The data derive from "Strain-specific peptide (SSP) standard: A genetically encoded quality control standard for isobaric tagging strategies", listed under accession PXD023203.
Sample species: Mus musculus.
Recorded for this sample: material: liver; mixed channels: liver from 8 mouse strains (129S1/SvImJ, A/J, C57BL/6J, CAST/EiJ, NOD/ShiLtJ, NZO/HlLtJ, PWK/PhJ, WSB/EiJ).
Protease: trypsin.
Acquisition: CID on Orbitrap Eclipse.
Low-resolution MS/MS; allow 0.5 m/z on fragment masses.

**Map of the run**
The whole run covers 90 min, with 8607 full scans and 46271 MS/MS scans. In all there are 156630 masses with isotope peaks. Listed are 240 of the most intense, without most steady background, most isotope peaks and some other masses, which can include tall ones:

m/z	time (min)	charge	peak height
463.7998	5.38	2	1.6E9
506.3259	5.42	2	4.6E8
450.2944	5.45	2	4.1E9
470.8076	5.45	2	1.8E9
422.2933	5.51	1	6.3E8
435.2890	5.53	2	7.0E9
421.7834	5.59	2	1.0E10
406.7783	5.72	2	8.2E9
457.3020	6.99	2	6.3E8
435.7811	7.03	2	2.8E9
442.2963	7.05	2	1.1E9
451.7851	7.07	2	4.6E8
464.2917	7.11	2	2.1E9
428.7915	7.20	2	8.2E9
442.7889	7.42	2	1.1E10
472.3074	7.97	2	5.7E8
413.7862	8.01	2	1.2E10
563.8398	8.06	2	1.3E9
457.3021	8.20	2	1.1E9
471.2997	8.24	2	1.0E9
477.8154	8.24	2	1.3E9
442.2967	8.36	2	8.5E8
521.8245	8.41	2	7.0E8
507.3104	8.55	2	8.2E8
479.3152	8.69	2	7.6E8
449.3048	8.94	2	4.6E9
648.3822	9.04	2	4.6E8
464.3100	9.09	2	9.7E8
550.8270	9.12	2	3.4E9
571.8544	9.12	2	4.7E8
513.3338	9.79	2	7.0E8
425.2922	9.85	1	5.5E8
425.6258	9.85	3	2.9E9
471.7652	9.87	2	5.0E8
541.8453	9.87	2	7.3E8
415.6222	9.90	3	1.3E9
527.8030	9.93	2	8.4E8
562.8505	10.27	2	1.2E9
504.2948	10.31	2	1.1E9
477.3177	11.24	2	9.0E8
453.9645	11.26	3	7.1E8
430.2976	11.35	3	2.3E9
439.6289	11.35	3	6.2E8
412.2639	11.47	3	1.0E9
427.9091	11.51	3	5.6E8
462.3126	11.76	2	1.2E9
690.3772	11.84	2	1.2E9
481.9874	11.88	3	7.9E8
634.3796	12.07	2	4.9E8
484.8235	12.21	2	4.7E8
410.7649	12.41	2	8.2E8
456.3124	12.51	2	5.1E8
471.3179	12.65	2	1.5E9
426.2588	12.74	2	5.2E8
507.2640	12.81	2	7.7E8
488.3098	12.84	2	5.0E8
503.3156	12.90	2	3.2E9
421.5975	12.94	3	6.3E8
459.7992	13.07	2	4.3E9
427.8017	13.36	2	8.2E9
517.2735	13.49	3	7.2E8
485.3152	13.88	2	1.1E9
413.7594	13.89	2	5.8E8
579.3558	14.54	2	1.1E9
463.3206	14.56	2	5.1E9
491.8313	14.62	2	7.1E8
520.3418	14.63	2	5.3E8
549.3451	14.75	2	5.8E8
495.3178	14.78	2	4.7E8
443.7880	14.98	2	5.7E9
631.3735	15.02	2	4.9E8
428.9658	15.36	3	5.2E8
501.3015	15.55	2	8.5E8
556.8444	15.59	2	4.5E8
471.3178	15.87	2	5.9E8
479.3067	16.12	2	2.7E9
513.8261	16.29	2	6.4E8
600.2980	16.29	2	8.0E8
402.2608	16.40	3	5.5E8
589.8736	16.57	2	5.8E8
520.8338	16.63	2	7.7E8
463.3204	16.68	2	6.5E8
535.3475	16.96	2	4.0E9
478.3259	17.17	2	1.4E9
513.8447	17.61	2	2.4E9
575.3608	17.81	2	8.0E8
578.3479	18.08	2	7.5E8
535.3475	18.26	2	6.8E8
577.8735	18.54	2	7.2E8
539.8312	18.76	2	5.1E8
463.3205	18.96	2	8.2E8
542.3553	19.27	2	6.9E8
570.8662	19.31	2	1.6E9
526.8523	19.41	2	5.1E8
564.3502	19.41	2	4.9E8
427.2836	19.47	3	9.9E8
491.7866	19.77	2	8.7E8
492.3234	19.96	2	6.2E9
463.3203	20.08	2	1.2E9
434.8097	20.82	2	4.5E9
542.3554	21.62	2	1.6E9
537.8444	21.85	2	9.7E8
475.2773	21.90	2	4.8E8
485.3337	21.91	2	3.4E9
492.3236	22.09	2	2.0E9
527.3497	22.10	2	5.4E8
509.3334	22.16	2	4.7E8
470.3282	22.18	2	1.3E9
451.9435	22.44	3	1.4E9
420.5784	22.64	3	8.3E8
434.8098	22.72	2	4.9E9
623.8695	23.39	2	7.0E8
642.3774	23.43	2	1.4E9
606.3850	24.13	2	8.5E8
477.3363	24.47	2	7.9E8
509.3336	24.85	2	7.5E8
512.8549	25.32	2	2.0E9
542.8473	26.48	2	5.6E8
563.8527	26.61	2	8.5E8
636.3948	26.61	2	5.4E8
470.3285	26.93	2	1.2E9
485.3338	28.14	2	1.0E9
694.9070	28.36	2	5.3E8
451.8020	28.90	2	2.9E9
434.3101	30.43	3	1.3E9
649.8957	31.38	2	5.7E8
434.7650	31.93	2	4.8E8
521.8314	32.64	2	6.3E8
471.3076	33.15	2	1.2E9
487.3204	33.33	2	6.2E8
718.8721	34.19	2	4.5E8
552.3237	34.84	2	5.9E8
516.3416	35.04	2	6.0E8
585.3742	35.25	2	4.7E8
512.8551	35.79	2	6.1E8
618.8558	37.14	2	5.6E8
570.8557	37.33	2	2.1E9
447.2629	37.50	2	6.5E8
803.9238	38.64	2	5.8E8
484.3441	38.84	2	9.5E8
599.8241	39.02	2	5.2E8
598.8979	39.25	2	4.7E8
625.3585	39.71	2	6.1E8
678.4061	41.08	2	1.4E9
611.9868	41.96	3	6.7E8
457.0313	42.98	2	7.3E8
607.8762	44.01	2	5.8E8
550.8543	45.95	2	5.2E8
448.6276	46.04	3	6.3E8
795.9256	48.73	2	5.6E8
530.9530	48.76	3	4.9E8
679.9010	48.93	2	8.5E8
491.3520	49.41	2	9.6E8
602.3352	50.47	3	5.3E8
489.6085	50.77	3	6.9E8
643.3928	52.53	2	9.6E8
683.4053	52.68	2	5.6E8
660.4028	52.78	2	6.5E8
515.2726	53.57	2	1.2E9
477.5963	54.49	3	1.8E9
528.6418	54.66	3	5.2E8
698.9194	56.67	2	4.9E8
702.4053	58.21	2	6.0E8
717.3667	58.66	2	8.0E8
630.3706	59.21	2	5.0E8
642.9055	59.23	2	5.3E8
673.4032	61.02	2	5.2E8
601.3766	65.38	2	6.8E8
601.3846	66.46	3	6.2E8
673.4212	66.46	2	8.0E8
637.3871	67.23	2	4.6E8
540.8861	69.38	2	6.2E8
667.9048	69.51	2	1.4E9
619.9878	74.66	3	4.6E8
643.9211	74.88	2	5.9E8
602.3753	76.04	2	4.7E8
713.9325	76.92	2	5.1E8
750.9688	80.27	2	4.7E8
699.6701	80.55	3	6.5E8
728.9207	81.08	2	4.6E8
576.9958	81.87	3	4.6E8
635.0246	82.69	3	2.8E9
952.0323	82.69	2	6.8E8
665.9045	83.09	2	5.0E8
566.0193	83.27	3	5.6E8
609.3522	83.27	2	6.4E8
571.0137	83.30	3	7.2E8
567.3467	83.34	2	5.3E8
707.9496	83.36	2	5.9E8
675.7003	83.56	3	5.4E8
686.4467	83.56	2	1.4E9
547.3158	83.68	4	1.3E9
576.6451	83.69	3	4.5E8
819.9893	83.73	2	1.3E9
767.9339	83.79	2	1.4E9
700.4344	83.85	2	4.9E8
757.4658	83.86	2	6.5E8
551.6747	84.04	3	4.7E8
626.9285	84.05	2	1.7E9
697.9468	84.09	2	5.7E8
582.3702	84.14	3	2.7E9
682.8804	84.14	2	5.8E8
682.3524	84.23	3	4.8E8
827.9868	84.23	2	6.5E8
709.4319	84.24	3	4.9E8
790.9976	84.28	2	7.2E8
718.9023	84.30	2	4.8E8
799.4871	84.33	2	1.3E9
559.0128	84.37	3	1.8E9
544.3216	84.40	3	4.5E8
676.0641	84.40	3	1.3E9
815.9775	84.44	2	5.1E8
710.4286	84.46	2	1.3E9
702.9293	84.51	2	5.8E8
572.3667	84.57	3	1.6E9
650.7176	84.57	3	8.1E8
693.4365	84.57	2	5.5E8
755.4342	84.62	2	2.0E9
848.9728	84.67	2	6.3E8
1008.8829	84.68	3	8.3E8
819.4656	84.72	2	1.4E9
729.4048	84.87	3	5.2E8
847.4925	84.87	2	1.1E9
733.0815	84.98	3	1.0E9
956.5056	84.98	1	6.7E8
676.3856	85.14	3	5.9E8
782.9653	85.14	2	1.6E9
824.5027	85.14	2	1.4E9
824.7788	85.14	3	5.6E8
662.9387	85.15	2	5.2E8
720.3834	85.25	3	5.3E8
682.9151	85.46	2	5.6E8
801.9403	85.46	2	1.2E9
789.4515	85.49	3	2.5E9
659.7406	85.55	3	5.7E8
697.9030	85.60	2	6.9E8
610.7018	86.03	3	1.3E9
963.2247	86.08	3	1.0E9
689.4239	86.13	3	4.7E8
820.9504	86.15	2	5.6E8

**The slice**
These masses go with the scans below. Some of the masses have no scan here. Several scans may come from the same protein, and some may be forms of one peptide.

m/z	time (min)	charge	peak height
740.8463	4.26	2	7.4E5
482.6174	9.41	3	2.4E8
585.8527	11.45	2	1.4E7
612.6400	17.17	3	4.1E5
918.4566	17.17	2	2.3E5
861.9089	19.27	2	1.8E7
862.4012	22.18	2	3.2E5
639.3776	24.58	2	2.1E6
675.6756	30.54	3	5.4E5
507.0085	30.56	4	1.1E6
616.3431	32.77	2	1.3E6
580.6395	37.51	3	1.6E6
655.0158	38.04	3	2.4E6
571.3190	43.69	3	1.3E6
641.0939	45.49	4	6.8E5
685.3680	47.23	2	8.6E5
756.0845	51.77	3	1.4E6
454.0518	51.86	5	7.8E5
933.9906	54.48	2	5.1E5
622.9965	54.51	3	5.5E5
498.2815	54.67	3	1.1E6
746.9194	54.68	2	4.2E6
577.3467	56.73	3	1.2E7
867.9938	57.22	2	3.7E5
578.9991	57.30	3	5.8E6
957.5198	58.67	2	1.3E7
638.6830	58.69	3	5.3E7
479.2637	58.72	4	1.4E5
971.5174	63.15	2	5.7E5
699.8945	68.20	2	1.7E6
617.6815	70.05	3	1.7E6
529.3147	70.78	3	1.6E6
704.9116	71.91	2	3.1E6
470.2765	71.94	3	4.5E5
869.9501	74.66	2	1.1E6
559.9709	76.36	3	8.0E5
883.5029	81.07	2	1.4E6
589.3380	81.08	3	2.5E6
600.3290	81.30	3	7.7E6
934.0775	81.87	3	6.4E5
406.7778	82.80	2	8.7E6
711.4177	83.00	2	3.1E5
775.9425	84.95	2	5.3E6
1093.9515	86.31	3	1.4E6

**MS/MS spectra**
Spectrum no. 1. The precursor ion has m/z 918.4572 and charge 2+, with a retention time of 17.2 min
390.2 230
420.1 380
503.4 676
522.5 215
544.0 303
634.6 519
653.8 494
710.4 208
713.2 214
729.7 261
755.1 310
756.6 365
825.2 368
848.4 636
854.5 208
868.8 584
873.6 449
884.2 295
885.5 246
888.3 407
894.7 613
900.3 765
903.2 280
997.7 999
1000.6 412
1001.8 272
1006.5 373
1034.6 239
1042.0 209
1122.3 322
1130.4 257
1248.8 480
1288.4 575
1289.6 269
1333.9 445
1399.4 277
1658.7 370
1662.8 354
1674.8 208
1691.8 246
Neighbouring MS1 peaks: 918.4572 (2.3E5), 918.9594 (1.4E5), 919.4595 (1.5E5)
Sequence: [TMTpro]-DQSAEQAPSDLSQR
P(correct): 99%
From: Deubiquitinating protein VCPIP1 (Vcpip1, Q8CDG3)
Matched peaks:
390.2 y(3)
503.4 y(4)
873.6 y(8)
1130.4 y(10)
1288.4 y(12)
420.1 b(1)
1034.6 b(7)
1333.9 b(10)

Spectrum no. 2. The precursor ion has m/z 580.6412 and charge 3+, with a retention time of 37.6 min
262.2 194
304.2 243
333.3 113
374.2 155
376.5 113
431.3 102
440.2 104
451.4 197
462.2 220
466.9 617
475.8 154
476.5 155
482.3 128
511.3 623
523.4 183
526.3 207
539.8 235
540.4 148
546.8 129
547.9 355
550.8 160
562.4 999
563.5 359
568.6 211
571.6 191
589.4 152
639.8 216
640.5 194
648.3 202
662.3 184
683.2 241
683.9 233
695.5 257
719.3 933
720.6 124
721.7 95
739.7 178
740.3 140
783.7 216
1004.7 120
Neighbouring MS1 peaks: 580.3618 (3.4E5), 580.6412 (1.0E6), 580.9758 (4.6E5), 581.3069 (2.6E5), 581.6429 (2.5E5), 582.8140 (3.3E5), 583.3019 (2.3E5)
Sequence: [TMTpro]-STGDITAAGVTEASR
P(correct): 99%
From: Tight junction protein 2 (Tjp2, Q9Z0U1)
Matched peaks:
262.2 y(2)
333.3 y(3)
462.2 y(4)
662.3 y(6)
719.3 y(7)
431.3 y(9)(2+)
475.8 b(7)(2+)
511.3 b(8)(2+)
539.8 b(9)(2+)
589.4 b(10)(2+)
639.8 b(11)(2+)
740.3 b(13)(2+)
783.7 b(14)(2+)
466.9 b(7)-H2O(2+)
695.5 b(12)-H2O(2+)

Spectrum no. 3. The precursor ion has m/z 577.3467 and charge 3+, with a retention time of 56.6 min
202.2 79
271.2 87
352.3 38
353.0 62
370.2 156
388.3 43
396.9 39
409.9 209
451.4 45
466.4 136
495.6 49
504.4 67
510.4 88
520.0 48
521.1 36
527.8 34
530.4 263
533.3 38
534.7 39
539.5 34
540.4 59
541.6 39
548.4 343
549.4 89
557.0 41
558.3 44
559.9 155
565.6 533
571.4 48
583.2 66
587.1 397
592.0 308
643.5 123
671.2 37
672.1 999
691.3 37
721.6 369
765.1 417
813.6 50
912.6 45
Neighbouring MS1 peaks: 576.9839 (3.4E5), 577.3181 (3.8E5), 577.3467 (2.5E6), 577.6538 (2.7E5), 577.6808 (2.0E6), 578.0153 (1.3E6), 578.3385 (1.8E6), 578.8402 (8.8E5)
Sequence: NSSVGLIQLNRPK[TMTpro]
P(correct): 99%
From: Enoyl-CoA hydratase, mitochondrial (Echs1, Q8BH95)
Matched peaks:
451.4 y(1)
548.4 y(2)
409.9 y(4)(2+)
466.4 y(5)(2+)
587.1 y(7)(2+)
643.5 y(8)(2+)
672.1 y(9)(2+)
721.6 y(10)(2+)
765.1 y(11)(2+)
510.4 y(11)(3+)
202.2 b(2)
388.3 b(4)
558.3 b(6)
671.2 b(7)
912.6 b(9)
592.0 b(11)(2+)
370.2 b(4)-H2O
530.4 y(6)(2+) or y(2)-H2O
549.4 y(2)+i

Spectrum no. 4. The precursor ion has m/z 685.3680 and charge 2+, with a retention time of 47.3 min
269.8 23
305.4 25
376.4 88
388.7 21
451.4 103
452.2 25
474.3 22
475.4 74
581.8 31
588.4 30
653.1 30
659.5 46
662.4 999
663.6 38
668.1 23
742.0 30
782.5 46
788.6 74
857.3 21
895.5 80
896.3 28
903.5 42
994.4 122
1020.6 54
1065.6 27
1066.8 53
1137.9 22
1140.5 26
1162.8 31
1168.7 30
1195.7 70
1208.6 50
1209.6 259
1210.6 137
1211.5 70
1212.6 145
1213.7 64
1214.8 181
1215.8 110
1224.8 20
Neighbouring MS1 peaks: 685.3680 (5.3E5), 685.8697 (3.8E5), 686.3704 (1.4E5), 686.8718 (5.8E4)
Sequence: [TMTpro]-AVLAES[Formyl]YER
P(correct): 90%
From: Cytoplasmic aconitate hydratase (Aco1, P28271)
Matched peaks:
782.5 y(6)
895.5 y(7)
994.4 y(8)
376.4 b(1)
475.4 b(2)
588.4 b(3)
659.5 b(4)
788.6 b(5)
903.5 b(6)
1066.8 b(7)
1195.7 b(8)
896.3 y(7)+i

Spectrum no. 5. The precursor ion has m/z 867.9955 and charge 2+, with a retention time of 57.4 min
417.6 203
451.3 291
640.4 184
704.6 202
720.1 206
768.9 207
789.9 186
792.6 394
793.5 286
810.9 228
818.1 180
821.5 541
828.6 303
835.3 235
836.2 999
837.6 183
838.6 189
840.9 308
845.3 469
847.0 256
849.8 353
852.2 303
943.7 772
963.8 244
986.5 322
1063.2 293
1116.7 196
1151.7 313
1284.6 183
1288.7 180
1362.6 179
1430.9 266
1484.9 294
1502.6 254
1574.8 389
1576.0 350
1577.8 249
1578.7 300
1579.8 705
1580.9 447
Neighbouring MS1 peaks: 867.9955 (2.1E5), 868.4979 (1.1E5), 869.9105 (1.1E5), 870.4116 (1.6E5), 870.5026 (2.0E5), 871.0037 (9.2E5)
Sequence: [TMTpro]-AAHLMDVAGNK[TMTpro]
P(correct): 99%
From: Acyl-CoA dehydrogenase family member 10 (Acad10, Q8K370)
Matched peaks:
451.3 y(1)
792.6 y(5)
1151.7 y(8)
1288.7 y(9)
828.6 b(5)
943.7 b(6)
1284.6 b(10)

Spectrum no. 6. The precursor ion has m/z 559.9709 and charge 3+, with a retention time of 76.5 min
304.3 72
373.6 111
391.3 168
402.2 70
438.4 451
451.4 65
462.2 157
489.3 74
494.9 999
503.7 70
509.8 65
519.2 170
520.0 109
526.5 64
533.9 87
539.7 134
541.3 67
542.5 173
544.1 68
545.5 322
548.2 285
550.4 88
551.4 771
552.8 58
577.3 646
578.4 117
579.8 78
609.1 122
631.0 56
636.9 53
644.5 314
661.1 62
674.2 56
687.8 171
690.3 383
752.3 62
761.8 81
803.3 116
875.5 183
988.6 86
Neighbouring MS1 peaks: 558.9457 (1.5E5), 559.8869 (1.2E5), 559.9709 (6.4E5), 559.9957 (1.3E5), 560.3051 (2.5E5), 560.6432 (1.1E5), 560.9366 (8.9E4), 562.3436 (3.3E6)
Sequence: [TMTpro]-IAEQELLDASER
P(correct): 99%
From: Myosin-2 (Myh2, G3UW82) (or a close relative)
Matched peaks:
304.3 y(2)
391.3 y(3)
462.2 y(4)
577.3 y(5)
690.3 y(6)
402.2 y(7)(2+)
631.0 y(11)(2+)
489.3 b(2)
875.5 b(5)
438.4 b(5)(2+)
988.6 b(6)
494.9 b(6)(2+)
551.4 b(7)(2+)
609.1 b(8)(2+)
644.5 b(9)(2+)
687.8 b(10)(2+)
542.5 b(7)-H2O(2+)
578.4 y(5)+i

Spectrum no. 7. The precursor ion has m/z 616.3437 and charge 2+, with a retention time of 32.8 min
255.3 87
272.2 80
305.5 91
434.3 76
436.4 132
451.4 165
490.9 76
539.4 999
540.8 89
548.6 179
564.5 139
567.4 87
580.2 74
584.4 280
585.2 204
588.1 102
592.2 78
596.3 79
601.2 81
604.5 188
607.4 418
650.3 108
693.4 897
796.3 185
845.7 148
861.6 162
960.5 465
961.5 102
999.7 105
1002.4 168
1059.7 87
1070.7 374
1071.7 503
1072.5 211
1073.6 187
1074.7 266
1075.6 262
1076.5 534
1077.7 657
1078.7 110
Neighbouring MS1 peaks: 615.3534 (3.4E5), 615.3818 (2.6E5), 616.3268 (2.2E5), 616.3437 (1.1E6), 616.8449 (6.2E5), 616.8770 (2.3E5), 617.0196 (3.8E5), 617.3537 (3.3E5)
Sequence: [TMTpro]-MQEPAVPR
P(correct): 99%
From: Acyl-CoA dehydrogenase family member 10 (Acad10, Q8K370)
Matched peaks:
272.2 y(2)
539.4 y(5)
796.3 y(7)
436.4 b(1)
564.5 b(2)
693.4 b(3)
861.6 b(5)
960.5 b(6)
255.3 y(2)-NH3
650.3 y(6)-H2O
607.4 precursor-H2O(2+)
961.5 b(6)+i

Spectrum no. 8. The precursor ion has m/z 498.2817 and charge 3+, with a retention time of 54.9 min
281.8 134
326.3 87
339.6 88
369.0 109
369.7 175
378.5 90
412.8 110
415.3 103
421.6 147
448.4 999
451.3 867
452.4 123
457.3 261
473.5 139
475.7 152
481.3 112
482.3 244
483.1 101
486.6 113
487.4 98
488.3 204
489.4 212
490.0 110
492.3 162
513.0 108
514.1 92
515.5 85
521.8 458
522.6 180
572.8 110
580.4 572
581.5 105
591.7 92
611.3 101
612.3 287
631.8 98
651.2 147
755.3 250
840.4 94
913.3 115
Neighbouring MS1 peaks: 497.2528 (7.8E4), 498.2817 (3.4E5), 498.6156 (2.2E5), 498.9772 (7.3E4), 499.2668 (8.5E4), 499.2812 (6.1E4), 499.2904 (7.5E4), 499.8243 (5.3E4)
Sequence: [TMTpro]-WTYSAEK[TMTpro]
P(correct): 95%
From: FGGY carbohydrate kinase domain-containing protein (Fggy, A2AJL3)
Matched peaks:
580.4 y(2)
651.2 y(3)
326.3 y(3)(2+)
369.7 y(4)(2+)
755.3 b(3)
421.6 b(4)(2+)
913.3 b(5)
457.3 b(5)(2+)
521.8 b(6)(2+)
412.8 b(4)-H2O(2+)
448.4 b(5)-H2O(2+)
451.3 y(1) or y(5)(2+)
492.3 precursor-H2O(3+)
581.5 y(2)+i

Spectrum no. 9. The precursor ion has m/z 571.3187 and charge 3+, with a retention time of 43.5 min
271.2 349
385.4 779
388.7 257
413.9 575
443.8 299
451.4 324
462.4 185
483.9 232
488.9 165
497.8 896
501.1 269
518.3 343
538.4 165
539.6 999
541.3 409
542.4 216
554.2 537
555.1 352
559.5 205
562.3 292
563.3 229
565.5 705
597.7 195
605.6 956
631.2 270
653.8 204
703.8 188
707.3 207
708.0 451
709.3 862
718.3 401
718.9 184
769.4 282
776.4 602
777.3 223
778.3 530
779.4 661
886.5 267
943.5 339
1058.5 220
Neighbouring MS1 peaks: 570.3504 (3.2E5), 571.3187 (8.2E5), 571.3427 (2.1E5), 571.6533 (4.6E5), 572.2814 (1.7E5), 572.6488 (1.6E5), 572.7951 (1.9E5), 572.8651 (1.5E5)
Sequence: [TMTpro]-VHLDGPALSSQQR
P(correct): 99%
From: Thymidine phosphorylase (Tymp, Q99N42)
Matched peaks:
518.3 y(4)
718.3 y(6)
886.5 y(8)
443.8 y(8)(2+)
943.5 y(9)
1058.5 y(10)
541.3 b(2)
271.2 b(2)(2+)
385.4 b(4)(2+)
413.9 b(5)(2+)
462.4 b(6)(2+)
497.8 b(7)(2+)
554.2 b(8)(2+)
597.7 b(9)(2+)
488.9 b(7)-H2O(2+)
769.4 b(4) or b(12)(2+)
565.5 precursor-H2O(3+)

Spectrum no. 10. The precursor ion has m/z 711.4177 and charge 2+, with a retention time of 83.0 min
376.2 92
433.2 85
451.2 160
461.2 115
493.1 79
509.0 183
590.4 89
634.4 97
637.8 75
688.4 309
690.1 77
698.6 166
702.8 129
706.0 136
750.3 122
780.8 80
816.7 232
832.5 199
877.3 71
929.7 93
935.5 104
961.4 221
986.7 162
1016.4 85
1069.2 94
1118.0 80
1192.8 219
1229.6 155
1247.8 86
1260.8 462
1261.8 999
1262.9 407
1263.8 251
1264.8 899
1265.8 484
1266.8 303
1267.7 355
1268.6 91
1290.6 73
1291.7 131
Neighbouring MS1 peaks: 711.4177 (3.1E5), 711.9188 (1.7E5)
Sequence: [TMTpro]-GVEILLSSSGR
P(correct): 90%
From: Sialoadhesin (Siglec1, Q62230)
Matched peaks:
493.1 y(5)
832.5 y(8)
961.4 y(9)
461.2 b(2)
590.4 b(3)
816.7 b(5)
929.7 b(6)
1016.4 b(7)
1247.8 b(10)
1229.6 b(10)-H2O
433.2 a(2)

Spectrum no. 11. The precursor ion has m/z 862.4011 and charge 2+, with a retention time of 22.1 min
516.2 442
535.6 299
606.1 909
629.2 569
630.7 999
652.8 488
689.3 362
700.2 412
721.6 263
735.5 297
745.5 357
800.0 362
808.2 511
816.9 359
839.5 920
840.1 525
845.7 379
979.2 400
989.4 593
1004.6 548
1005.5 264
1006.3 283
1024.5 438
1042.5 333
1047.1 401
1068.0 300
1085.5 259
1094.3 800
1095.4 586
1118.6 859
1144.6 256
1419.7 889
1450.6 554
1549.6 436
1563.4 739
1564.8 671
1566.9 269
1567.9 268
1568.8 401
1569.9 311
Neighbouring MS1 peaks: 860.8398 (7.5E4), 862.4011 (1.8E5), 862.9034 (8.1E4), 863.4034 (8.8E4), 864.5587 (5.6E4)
Sequence: [TMTpro]-GEDEEDN[Deamidated]NLEVR
P(correct): 95%
Competing matches: [TMTpro]-GEDEEDNN[Deamidated]LEVR (5%)
From: Dolichyl-diphosphooligosaccharide--protein glycosyltransferase subunit 1 (Rpn1, Q91YQ5)
Matched peaks (best match):
516.2 y(4)
745.5 y(6)
989.4 y(8)
1118.6 y(9)
606.1 b(3)
735.5 b(4)
979.2 b(6)
1094.3 b(7)
1450.6 b(10)
1549.6 b(11)
1095.4 b(7)+i

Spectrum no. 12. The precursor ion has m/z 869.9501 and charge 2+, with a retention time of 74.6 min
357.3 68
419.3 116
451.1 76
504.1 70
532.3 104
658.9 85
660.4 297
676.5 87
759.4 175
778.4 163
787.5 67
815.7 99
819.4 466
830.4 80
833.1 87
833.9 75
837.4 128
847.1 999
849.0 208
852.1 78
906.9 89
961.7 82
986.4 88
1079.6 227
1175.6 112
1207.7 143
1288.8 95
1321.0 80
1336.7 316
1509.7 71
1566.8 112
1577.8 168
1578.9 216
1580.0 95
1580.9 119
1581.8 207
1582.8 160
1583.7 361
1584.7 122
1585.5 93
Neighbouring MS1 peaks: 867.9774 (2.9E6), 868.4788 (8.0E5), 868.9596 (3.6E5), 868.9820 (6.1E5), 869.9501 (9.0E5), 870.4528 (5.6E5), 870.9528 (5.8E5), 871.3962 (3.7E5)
Sequence: [TMTpro]-NIQVDSPYDIS[Formyl]R
P(correct): 85%
From: Dolichyl-diphosphooligosaccharide--protein glycosyltransferase subunit 1 (Rpn1, Q91YQ5)
Matched peaks:
778.4 y(6)
1079.6 y(9)
1207.7 y(10)
419.3 b(1)
532.3 b(2)
660.4 b(3)
759.4 b(4)
961.7 b(6)
1336.7 b(9)
504.1 a(2)

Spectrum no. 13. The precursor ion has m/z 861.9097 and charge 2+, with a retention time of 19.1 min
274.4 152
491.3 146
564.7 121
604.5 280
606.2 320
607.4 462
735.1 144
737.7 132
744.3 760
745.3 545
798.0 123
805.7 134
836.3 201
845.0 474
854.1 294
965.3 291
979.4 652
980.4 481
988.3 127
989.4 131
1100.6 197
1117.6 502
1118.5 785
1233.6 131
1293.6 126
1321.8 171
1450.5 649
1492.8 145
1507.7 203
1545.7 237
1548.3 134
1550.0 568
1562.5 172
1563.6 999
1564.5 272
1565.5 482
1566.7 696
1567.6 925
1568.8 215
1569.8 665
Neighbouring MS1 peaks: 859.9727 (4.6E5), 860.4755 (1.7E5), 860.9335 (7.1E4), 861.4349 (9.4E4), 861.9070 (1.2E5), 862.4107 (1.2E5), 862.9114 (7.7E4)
Relative to scan 11, the neutral mass is about 0.98 Da lighter. The peaks in common include scan 11's b(3), b(4) and b(6).
Sequence: [TMTpro]-GEDEEDNNLEVR
P(correct): 99%
From: Dolichyl-diphosphooligosaccharide--protein glycosyltransferase subunit 1 (Rpn1, Q91YQ5)
Matched peaks:
274.4 y(2)
744.3 y(6)
988.3 y(8)
1117.6 y(9)
491.3 b(2)
606.2 b(3)
735.1 b(4)
979.4 b(6)
836.3 a(5)
980.4 b(6)+i

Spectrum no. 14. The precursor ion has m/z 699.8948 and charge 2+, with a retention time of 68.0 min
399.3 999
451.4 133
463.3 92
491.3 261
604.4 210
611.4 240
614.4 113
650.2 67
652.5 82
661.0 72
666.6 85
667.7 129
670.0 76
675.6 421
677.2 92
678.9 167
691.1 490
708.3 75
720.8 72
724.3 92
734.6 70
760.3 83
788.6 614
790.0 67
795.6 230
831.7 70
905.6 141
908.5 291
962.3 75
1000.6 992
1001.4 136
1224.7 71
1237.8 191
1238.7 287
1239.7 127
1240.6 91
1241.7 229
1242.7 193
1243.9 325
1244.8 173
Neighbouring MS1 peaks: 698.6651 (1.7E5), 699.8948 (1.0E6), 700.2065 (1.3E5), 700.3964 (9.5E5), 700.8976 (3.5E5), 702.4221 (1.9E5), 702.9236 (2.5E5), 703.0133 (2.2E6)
Sequence: [TMTpro]-WLAIPDHSR
P(correct): 99%
From: Enoyl-CoA delta isomerase 1, mitochondrial (Eci1, P42125)
Matched peaks:
399.3 y(3)
611.4 y(5)
724.3 y(6)
795.6 y(7)
908.5 y(8)
491.3 b(1)
604.4 b(2)
675.6 b(3)
788.6 b(4)
1000.6 b(6)
1224.7 b(8)
463.3 a(1)
691.1 precursor-H2O(2+)

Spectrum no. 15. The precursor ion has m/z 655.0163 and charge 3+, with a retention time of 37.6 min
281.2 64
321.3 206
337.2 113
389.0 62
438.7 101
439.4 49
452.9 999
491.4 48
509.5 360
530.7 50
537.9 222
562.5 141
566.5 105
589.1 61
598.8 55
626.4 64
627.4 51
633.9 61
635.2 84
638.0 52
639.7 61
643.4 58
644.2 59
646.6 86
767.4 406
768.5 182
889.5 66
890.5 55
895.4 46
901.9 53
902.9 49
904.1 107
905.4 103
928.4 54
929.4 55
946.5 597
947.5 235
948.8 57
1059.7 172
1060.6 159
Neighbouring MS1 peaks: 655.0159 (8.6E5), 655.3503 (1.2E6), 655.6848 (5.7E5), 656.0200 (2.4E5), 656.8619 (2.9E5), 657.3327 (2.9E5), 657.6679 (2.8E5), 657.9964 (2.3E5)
Sequence: [TMTpro]-EGYLHIGGTTQQAQR
P(correct): 99%
From: Carboxylesterase 1F (Ces1f, Q91WU0)
Matched peaks:
889.5 y(8)
946.5 y(9)
1059.7 y(10)
598.8 y(11)(2+)
491.4 b(2)
767.4 b(4)
452.9 b(5)(2+)
509.5 b(6)(2+)
537.9 b(7)(2+)
566.5 b(8)(2+)
895.4 b(14)(2+)
929.4 y(9)-NH3
646.6 y(12)-H2O(2+)
626.4 a(3)
768.5 b(4)+i
947.5 y(9)+i

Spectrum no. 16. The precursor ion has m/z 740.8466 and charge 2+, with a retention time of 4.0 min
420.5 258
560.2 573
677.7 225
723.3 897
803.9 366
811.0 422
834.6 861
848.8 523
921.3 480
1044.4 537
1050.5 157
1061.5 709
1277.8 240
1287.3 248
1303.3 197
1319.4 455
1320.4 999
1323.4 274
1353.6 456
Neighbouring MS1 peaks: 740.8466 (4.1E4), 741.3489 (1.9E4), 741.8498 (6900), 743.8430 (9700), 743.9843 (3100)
Sequence: [TMTpro]-DQEEDEQQR
P(correct): 95%
From: Rab GTPase-binding effector protein 1 (Rabep1, O35551)
Matched peaks:
560.2 y(4)
1061.5 y(8)
420.5 b(1)
921.3 b(5)
1050.5 b(6)

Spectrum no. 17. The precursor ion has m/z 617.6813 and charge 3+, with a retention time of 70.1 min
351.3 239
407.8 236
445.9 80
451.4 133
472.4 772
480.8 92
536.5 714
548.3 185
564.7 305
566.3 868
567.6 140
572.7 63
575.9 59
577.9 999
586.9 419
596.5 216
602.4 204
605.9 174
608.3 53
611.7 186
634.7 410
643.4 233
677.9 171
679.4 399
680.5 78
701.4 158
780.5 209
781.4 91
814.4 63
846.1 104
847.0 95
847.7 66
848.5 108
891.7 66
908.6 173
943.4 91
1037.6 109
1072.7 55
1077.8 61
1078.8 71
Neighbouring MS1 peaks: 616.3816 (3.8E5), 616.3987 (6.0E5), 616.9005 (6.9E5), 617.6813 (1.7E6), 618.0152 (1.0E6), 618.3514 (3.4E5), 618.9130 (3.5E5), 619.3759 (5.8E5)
Sequence: [TMTpro]-MQHLEQTLN[Deamidated]K[TMTpro]
P(correct): 99%
From: Alpha-1-antitrypsin 1-4 (Serpina1d, Q00897) (or a close relative)
Matched peaks:
451.4 y(1)
566.3 y(2)
679.4 y(3)
780.5 y(4)
908.6 y(5)
1037.6 y(6)
575.9 y(7)(2+)
701.4 b(3)
351.3 b(3)(2+)
814.4 b(4)
407.8 b(4)(2+)
943.4 b(5)
472.4 b(5)(2+)
536.5 b(6)(2+)
586.9 b(7)(2+)
643.4 b(8)(2+)
548.3 y(2)-H2O
445.9 y(5)-H2O(2+)
577.9 b(7)-H2O(2+)
611.7 precursor-H2O(3+)
680.5 y(3)+i
781.4 y(4)+i

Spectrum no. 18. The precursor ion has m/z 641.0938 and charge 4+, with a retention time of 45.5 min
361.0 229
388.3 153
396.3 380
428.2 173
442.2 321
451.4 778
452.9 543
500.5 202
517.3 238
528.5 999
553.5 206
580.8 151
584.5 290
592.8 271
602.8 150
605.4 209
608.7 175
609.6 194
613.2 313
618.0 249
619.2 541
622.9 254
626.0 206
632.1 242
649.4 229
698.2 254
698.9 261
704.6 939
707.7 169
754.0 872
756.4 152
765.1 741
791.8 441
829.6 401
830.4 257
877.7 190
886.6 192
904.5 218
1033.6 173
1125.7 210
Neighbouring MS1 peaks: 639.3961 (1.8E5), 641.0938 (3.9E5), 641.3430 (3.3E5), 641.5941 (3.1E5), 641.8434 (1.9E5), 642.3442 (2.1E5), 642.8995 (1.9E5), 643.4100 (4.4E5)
Sequence: [TMTpro]-GDTAAALEDDNEGDK[TMTpro]K[TMTpro]
P(correct): 99%
From: Eukaryotic translation initiation factor 5B (Eif5b, Q05D44)
Matched peaks:
451.4 y(1)
528.5 y(4)(2+)
592.8 y(5)(2+)
707.7 y(7)(2+)
765.1 y(8)(2+)
829.6 y(9)(2+)
553.5 y(9)(3+)
649.4 b(4)
361.0 b(5)(2+)
904.5 b(7)
1033.6 b(8)
517.3 b(8)(2+)
754.0 b(12)(2+)

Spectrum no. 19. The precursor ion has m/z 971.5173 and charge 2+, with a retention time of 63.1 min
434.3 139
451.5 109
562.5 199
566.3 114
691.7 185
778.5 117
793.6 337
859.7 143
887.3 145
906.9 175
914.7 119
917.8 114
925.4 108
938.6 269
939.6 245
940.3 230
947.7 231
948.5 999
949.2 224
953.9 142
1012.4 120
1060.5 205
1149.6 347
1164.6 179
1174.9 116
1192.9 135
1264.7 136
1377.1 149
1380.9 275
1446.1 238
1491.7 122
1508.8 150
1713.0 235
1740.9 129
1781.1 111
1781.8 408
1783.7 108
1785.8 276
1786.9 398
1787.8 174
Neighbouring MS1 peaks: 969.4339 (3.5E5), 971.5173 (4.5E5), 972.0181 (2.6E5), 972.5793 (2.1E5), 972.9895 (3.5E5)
Sequence: [TMTpro]-EGASEEEINLS[Formyl]K[TMTpro]
P(correct): 90%
From: Carboxylesterase 1F (Ces1f, Q91WU0) (or a close relative)
Matched peaks:
451.5 y(1)
566.3 y(2)
793.6 y(4)
906.9 y(5)
1164.6 y(7)
1380.9 y(9)
1508.8 y(11)
434.3 b(1)
562.5 b(3)
778.5 b(5)
1149.6 b(8)
1491.7 b(11)

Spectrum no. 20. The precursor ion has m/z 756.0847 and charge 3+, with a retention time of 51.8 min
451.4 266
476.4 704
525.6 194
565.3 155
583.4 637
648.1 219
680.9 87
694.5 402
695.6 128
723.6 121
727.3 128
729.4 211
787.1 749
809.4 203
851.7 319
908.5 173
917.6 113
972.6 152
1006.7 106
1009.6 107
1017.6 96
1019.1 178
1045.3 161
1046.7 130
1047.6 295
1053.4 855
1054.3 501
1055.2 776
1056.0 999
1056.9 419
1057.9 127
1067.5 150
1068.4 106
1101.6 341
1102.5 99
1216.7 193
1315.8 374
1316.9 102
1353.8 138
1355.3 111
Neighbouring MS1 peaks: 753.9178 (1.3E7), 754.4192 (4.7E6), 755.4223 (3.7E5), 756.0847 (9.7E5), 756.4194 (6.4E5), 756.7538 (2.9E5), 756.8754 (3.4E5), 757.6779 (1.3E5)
Sequence: [TMTpro]-K[TMTpro]VDVDEYDENK[TMTpro]
P(correct): 99%
From: Actin-related protein 2/3 complex subunit 5 (Arpc5, Q9CPW4)
Matched peaks:
451.4 y(1)
565.3 y(2)
694.5 y(3)
809.4 y(4)
972.6 y(5)
1101.6 y(6)
1216.7 y(7)
1315.8 y(8)
476.4 b(3)(2+)
583.4 b(5)(2+)
648.1 b(6)(2+)
729.4 b(7)(2+)
787.1 b(8)(2+)
851.7 b(9)(2+)
908.5 b(10)(2+)
695.6 y(3)+i
1102.5 y(6)+i
1316.9 y(8)+i

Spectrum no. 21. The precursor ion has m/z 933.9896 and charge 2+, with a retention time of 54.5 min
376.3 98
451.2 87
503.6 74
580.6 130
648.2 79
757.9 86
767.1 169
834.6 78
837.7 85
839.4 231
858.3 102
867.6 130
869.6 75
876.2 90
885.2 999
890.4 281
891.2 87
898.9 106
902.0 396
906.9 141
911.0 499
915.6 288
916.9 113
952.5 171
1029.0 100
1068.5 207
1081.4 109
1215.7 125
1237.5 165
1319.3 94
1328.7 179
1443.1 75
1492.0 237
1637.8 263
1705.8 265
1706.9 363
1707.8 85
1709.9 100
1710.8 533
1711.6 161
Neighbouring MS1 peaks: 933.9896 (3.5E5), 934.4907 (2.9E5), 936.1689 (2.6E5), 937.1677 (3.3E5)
Sequence: [TMTpro]-AYGENIGYS[Formyl]EK[TMTpro]
P(correct): 85%
From: Sodium/potassium-transporting ATPase subunit beta-1 (Atp1b1, P14094)
Matched peaks:
451.2 y(1)
580.6 y(2)
858.3 y(4)
915.6 y(5)
1328.7 y(9)
1492.0 y(10)
376.3 b(1)
839.4 b(5)
952.5 b(6)

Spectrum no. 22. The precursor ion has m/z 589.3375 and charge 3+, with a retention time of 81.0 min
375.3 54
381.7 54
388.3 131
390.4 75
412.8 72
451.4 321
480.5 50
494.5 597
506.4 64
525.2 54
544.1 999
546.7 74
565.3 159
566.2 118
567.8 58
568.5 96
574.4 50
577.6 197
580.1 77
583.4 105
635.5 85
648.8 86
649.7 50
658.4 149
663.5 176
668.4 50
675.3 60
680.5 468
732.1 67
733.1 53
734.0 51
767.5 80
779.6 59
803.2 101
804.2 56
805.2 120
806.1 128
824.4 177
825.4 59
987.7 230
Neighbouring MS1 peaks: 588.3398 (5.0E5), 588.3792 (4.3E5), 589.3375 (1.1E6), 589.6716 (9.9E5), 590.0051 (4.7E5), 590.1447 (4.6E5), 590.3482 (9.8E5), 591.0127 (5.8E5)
Sequence: [TMTpro]-YISVGYVDNK[TMTpro]
P(correct): 99%
From: H-2 class I histocompatibility antigen, D-B alpha chain (H2-D1, P01899) (or a close relative)
Matched peaks:
451.4 y(1)
565.3 y(2)
680.5 y(3)
779.6 y(4)
390.4 y(4)(2+)
668.4 b(3)
767.5 b(4)
824.4 b(5)
412.8 b(5)(2+)
987.7 b(6)
494.5 b(6)(2+)
544.1 b(7)(2+)
658.4 b(9)(2+)
663.5 y(3)-NH3
583.4 precursor-H2O(3+)
825.4 b(5)+i

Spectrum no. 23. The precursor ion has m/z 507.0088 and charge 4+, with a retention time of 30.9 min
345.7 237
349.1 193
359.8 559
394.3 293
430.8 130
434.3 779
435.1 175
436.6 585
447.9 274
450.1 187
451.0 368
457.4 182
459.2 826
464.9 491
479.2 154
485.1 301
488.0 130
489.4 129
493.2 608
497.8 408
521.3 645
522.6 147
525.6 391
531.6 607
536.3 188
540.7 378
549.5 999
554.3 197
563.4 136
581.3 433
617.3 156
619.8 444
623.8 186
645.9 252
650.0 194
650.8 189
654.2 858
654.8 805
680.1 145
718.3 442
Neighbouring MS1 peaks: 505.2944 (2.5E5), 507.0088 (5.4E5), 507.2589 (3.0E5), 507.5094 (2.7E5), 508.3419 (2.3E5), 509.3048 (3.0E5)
Sequence: [TMTpro]-EFHPLPVNHEGDSSR
P(correct): 99%
From: FGGY carbohydrate kinase domain-containing protein (Fggy, A2AJL3)
Matched peaks:
349.1 y(3)
521.3 y(5)
394.3 y(7)(2+)
549.5 y(10)(2+)
654.2 y(12)(2+)
531.6 y(14)(3+)
434.3 b(1)
581.3 b(2)
718.3 b(3)
359.8 b(3)(2+)
464.9 b(5)(2+)
619.8 b(8)(2+)

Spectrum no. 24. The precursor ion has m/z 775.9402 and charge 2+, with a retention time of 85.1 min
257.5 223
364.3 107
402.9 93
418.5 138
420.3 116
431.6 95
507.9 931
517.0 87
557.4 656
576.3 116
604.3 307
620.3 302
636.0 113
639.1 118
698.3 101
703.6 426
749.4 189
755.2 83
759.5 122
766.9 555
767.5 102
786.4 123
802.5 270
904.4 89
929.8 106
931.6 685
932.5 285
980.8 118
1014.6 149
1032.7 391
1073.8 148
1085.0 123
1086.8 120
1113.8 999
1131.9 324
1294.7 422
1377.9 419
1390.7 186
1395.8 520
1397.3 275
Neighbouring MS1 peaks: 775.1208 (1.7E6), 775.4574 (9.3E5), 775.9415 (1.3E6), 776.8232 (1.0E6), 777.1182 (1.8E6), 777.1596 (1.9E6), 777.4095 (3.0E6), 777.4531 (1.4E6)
Sequence: [TMTpro]-ISVVVETVYTH
P(correct): 99%
From: Dolichyl-diphosphooligosaccharide--protein glycosyltransferase subunit 1 (Rpn1, Q91YQ5)
Matched peaks:
420.3 y(3)
620.3 y(5)
749.4 y(6)
418.5 b(1)
604.3 b(3)
703.6 b(4)
802.5 b(5)
931.6 b(6)
1032.7 b(7)
1131.9 b(8)
1294.7 b(9)
1395.8 b(10)
1014.6 b(7)-H2O
1113.8 b(8)-H2O
1377.9 b(10)-H2O
766.9 precursor-H2O(2+)
932.5 b(6)+i

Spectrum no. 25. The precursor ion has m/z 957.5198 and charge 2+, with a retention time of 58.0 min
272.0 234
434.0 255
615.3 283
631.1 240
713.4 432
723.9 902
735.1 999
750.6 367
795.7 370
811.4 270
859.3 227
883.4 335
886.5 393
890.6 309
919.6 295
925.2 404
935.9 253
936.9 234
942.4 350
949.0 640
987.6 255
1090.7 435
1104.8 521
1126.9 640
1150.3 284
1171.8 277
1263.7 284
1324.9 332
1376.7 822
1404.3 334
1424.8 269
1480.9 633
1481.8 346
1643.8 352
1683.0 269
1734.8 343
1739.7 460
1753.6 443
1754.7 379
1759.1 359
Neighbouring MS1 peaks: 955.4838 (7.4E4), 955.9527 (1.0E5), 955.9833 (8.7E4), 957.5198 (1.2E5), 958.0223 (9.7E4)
Sequence: [TMTpro]-EGASEEEINLSK[TMTpro]
P(correct): 90%
From: Carboxylesterase 1F (Ces1f, Q91WU0) (or a close relative)
Matched peaks:
1480.9 y(11)
434.0 b(1)
1263.7 b(9)
1376.7 b(10)
631.1 b(4)-H2O
949.0 precursor-H2O(2+)
1481.8 y(11)+i

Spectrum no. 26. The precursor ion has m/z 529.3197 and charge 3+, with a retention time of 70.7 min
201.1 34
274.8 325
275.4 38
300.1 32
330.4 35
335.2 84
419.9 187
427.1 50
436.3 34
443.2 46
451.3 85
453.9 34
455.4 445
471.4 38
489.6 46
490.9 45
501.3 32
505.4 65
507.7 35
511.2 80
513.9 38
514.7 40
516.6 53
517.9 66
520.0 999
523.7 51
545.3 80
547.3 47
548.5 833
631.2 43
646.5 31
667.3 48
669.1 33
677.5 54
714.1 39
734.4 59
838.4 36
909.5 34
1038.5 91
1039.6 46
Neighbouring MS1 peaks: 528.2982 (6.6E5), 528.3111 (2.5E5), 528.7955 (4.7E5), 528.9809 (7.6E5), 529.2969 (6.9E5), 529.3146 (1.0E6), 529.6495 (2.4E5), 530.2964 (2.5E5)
Sequence: [TMTpro]-TSVFVAEPK[TMTpro]
P(correct): 98%
From: Myosin-2 (Myh2, G3UW82) (or a close relative)
Matched peaks:
451.3 y(1)
548.5 y(2)
274.8 y(2)(2+)
677.5 y(3)
547.3 y(7)(2+)
838.4 b(5)
419.9 b(5)(2+)
909.5 b(6)
455.4 b(6)(2+)
1038.5 b(7)
520.0 b(7)(2+)
511.2 b(7)-H2O(2+)
1039.6 b(7)+i

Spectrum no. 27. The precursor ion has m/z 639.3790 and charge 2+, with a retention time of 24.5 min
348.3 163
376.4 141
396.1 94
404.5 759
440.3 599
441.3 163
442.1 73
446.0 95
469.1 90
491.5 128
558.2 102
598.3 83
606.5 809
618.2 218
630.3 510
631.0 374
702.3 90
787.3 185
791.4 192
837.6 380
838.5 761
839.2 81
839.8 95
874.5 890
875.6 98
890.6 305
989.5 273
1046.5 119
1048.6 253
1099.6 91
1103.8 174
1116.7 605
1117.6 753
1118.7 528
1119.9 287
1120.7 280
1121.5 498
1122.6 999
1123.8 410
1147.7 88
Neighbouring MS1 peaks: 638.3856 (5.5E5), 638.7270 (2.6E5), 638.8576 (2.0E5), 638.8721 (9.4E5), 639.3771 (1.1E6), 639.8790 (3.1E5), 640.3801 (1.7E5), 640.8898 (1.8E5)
Sequence: [TMTpro]-VSAGTAVVNR
P(correct): 99%
From: Proteasome subunit beta type-9 (Psmb9, P28076)
Matched peaks:
558.2 y(5)
787.3 y(8)
874.5 y(9)
404.5 b(1)
491.5 b(2)
791.4 b(6)
890.6 b(7)
989.5 b(8)
1103.8 b(9)
702.3 b(5)-H2O
376.4 a(1)
630.3 precursor-H2O(2+)
875.6 y(9)+i

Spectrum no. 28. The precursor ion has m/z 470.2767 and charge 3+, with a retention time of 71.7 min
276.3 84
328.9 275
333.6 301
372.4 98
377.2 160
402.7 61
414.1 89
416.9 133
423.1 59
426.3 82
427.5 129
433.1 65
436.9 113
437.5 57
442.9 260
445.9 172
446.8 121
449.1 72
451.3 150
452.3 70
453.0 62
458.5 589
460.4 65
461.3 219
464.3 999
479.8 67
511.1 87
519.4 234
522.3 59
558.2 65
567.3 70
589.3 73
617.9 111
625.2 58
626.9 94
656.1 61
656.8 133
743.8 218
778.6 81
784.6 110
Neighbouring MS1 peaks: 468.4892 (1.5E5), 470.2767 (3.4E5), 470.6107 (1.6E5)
Sequence: [TMTpro]-TLM[Oxidation]SPLGITR
P(correct): 99%
From: Alpha-1-antitrypsin 1-4 (Serpina1d, Q00897) (or a close relative)
Matched peaks:
276.3 y(2)
328.9 y(6)(2+)
445.9 y(8)(2+)
519.4 b(2)
511.1 b(7)(2+)
617.9 b(9)(2+)
416.9 b(5)-H2O(2+)
372.4 y(7)(2+) or y(3)-NH3
464.3 precursor-H2O(3+)

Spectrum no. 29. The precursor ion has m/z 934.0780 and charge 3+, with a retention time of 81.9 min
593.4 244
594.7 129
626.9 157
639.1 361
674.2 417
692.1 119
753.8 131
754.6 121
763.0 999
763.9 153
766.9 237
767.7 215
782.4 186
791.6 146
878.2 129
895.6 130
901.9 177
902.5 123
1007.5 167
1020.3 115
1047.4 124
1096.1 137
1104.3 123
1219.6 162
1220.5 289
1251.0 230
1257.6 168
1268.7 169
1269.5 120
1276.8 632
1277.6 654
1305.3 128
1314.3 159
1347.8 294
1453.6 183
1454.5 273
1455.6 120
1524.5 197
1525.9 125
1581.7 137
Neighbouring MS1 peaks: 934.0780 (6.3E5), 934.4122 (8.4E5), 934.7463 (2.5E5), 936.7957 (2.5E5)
Sequence: [TMTpro]-FVDEEDGGDGQAGPDEGEVDSCLR
P(correct): 90%
From: Actin-related protein 2/3 complex subunit 5 (Arpc5, Q9CPW4)
Matched peaks:
593.4 y(5)
1007.5 y(9)
1219.6 y(11)
1276.8 y(12)
639.1 y(12)(2+)
1347.8 y(13)
674.2 y(13)(2+)
766.9 y(15)(2+)
1268.7 b(9)
1453.6 b(11)
763.0 b(12)(2+)
1581.7 b(13)
791.6 b(13)(2+)

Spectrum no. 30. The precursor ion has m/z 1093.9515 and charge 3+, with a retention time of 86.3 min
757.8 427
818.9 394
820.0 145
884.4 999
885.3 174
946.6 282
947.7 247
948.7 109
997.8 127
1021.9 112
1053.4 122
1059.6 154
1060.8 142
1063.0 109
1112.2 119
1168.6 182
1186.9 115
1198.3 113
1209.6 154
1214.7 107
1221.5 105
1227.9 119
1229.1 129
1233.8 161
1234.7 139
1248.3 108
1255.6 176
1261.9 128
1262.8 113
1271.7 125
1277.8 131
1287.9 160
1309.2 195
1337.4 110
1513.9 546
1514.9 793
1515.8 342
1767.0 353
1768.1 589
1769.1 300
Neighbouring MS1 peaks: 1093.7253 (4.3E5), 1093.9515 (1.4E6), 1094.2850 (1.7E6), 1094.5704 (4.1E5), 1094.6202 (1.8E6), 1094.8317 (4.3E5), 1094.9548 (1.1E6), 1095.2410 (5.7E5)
Sequence: [TMTpro]-AIALLEQFASM[Oxidation]TGIPEDIIPVAVEK[TMTpro]
P(correct): 60%
From: Carboxylesterase 1F (Ces1f, Q91WU0), if the peptide is right
Matched peaks:
946.6 y(6)
1059.6 y(7)
1287.9 y(9)
1513.9 y(11)
757.8 y(11)(2+)
1261.9 b(9)
1767.0 b(14)
884.4 b(14)(2+)
1233.8 a(9)
1262.8 b(9)+i

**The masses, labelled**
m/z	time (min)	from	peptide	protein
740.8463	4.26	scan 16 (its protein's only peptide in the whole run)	[TMTpro]-DQEEDEQQR	Rabep1 (rests on one peptide)
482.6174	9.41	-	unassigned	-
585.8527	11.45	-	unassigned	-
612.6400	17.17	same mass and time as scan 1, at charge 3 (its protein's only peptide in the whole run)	[TMTpro]-DQSAEQAPSDLSQR	Vcpip1 (rests on one peptide)
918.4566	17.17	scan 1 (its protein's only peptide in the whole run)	[TMTpro]-DQSAEQAPSDLSQR	Vcpip1 (rests on one peptide)
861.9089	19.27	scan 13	[TMTpro]-GEDEEDNNLEVR	Rpn1
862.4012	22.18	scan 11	[TMTpro]-GEDEEDN[Deamidated]NLEVR (site uncertain)	Rpn1
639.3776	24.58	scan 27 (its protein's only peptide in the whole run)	[TMTpro]-VSAGTAVVNR	Psmb9 (rests on one peptide)
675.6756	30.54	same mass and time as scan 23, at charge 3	[TMTpro]-EFHPLPVNHEGDSSR	Fggy
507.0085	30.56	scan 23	[TMTpro]-EFHPLPVNHEGDSSR	Fggy
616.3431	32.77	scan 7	[TMTpro]-MQEPAVPR	Acad10
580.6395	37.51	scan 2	[TMTpro]-STGDITAAGVTEASR	Tjp2
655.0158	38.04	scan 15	[TMTpro]-EGYLHIGGTTQQAQR	Ces1f
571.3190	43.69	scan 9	[TMTpro]-VHLDGPALSSQQR	Tymp
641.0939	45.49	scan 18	[TMTpro]-GDTAAALEDDNEGDK[TMTpro]K[TMTpro]	Eif5b
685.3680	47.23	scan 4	[TMTpro]-AVLAES[Formyl]YER	Aco1
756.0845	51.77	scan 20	[TMTpro]-K[TMTpro]VDVDEYDENK[TMTpro]	Arpc5
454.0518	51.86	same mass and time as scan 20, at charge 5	[TMTpro]-K[TMTpro]VDVDEYDENK[TMTpro]	Arpc5
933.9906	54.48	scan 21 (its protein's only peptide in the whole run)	[TMTpro]-AYGENIGYS[Formyl]EK[TMTpro]	Atp1b1 (rests on one peptide)
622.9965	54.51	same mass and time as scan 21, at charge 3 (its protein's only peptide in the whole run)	[TMTpro]-AYGENIGYS[Formyl]EK[TMTpro]	Atp1b1 (rests on one peptide)
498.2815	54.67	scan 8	[TMTpro]-WTYSAEK[TMTpro]	Fggy
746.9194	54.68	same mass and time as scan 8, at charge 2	[TMTpro]-WTYSAEK[TMTpro]	Fggy
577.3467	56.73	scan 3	NSSVGLIQLNRPK[TMTpro]	Echs1
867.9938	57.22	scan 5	[TMTpro]-AAHLMDVAGNK[TMTpro]	Acad10
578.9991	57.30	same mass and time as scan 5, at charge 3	[TMTpro]-AAHLMDVAGNK[TMTpro]	Acad10
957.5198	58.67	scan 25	[TMTpro]-EGASEEEINLSK[TMTpro]	Ces1f (or a close relative)
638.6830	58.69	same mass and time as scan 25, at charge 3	[TMTpro]-EGASEEEINLSK[TMTpro]	Ces1f (or a close relative)
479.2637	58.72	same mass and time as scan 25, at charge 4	[TMTpro]-EGASEEEINLSK[TMTpro]	Ces1f (or a close relative)
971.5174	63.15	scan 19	[TMTpro]-EGASEEEINLS[Formyl]K[TMTpro]	Ces1f (or a close relative)
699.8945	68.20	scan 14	[TMTpro]-WLAIPDHSR	Eci1
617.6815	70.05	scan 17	[TMTpro]-MQHLEQTLN[Deamidated]K[TMTpro]	Serpina1d (or a close relative)
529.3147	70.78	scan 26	[TMTpro]-TSVFVAEPK[TMTpro]	Myh2 (or a close relative)
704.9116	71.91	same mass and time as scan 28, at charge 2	[TMTpro]-TLM[Oxidation]SPLGITR	Serpina1d (or a close relative)
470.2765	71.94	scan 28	[TMTpro]-TLM[Oxidation]SPLGITR	Serpina1d (or a close relative)
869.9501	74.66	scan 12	[TMTpro]-NIQVDSPYDIS[Formyl]R	Rpn1
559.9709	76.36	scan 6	[TMTpro]-IAEQELLDASER	Myh2 (or a close relative)
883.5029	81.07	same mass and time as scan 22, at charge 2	[TMTpro]-YISVGYVDNK[TMTpro]	H2-D1 (or a close relative)
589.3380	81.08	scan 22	[TMTpro]-YISVGYVDNK[TMTpro]	H2-D1 (or a close relative)
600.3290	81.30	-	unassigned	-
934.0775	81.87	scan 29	[TMTpro]-FVDEEDGGDGQAGPDEGEVDSCLR	Arpc5
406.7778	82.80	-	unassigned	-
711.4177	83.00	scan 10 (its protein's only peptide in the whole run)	[TMTpro]-GVEILLSSSGR	Siglec1 (rests on one peptide)
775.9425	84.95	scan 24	[TMTpro]-ISVVVETVYTH	Rpn1
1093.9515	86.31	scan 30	[TMTpro]-AIALLEQFASM[Oxidation]TGIPEDIIPVAVEK[TMTpro] (uncertain)	Ces1f, if the peptide is right

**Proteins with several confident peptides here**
- Scans 5 and 7: 2 peptides of Acyl-CoA dehydrogenase family member 10 (Acad10, Q8K370). These scans cover residues 977-987 and 1061-1068 of its 1069 residues.
- Scans 6 and 26: 2 peptides of Myosin-2 (Myh2, G3UW82). These scans cover residues 36-44 and 1708-1719 of its 1942 residues. Each could also come from a close relative.
- Scans 8 and 23: 2 peptides of FGGY carbohydrate kinase domain-containing protein (Fggy, A2AJL3). These scans cover residues 96-110 and 195-201 of its 552 residues.
- Scans 11, 12, 13 and 24: 3 peptides of Dolichyl-diphosphooligosaccharide--protein glycosyltransferase subunit 1 (Rpn1, Q91YQ5). These scans cover residues 91-102, 128-138 and 381-392 of its 608 residues.
- Scans 15, 19 and 25: 2 peptides of Carboxylesterase 1F (Ces1f, Q91WU0). These scans cover residues 481-492 and 522-536 of its 561 residues. 1 of the peptides could also come from a close relative. Scan 30 may belong here too.
- Scans 17 and 28: 2 peptides of Alpha-1-antitrypsin 1-4 (Serpina1d, Q00897). These scans cover residues 278-287 and 319-328 of its 413 residues. Each could also come from a close relative.
- Scans 20 and 29: 2 peptides of Actin-related protein 2/3 complex subunit 5 (Arpc5, Q9CPW4). These scans cover residues 13-47 of its 151 residues.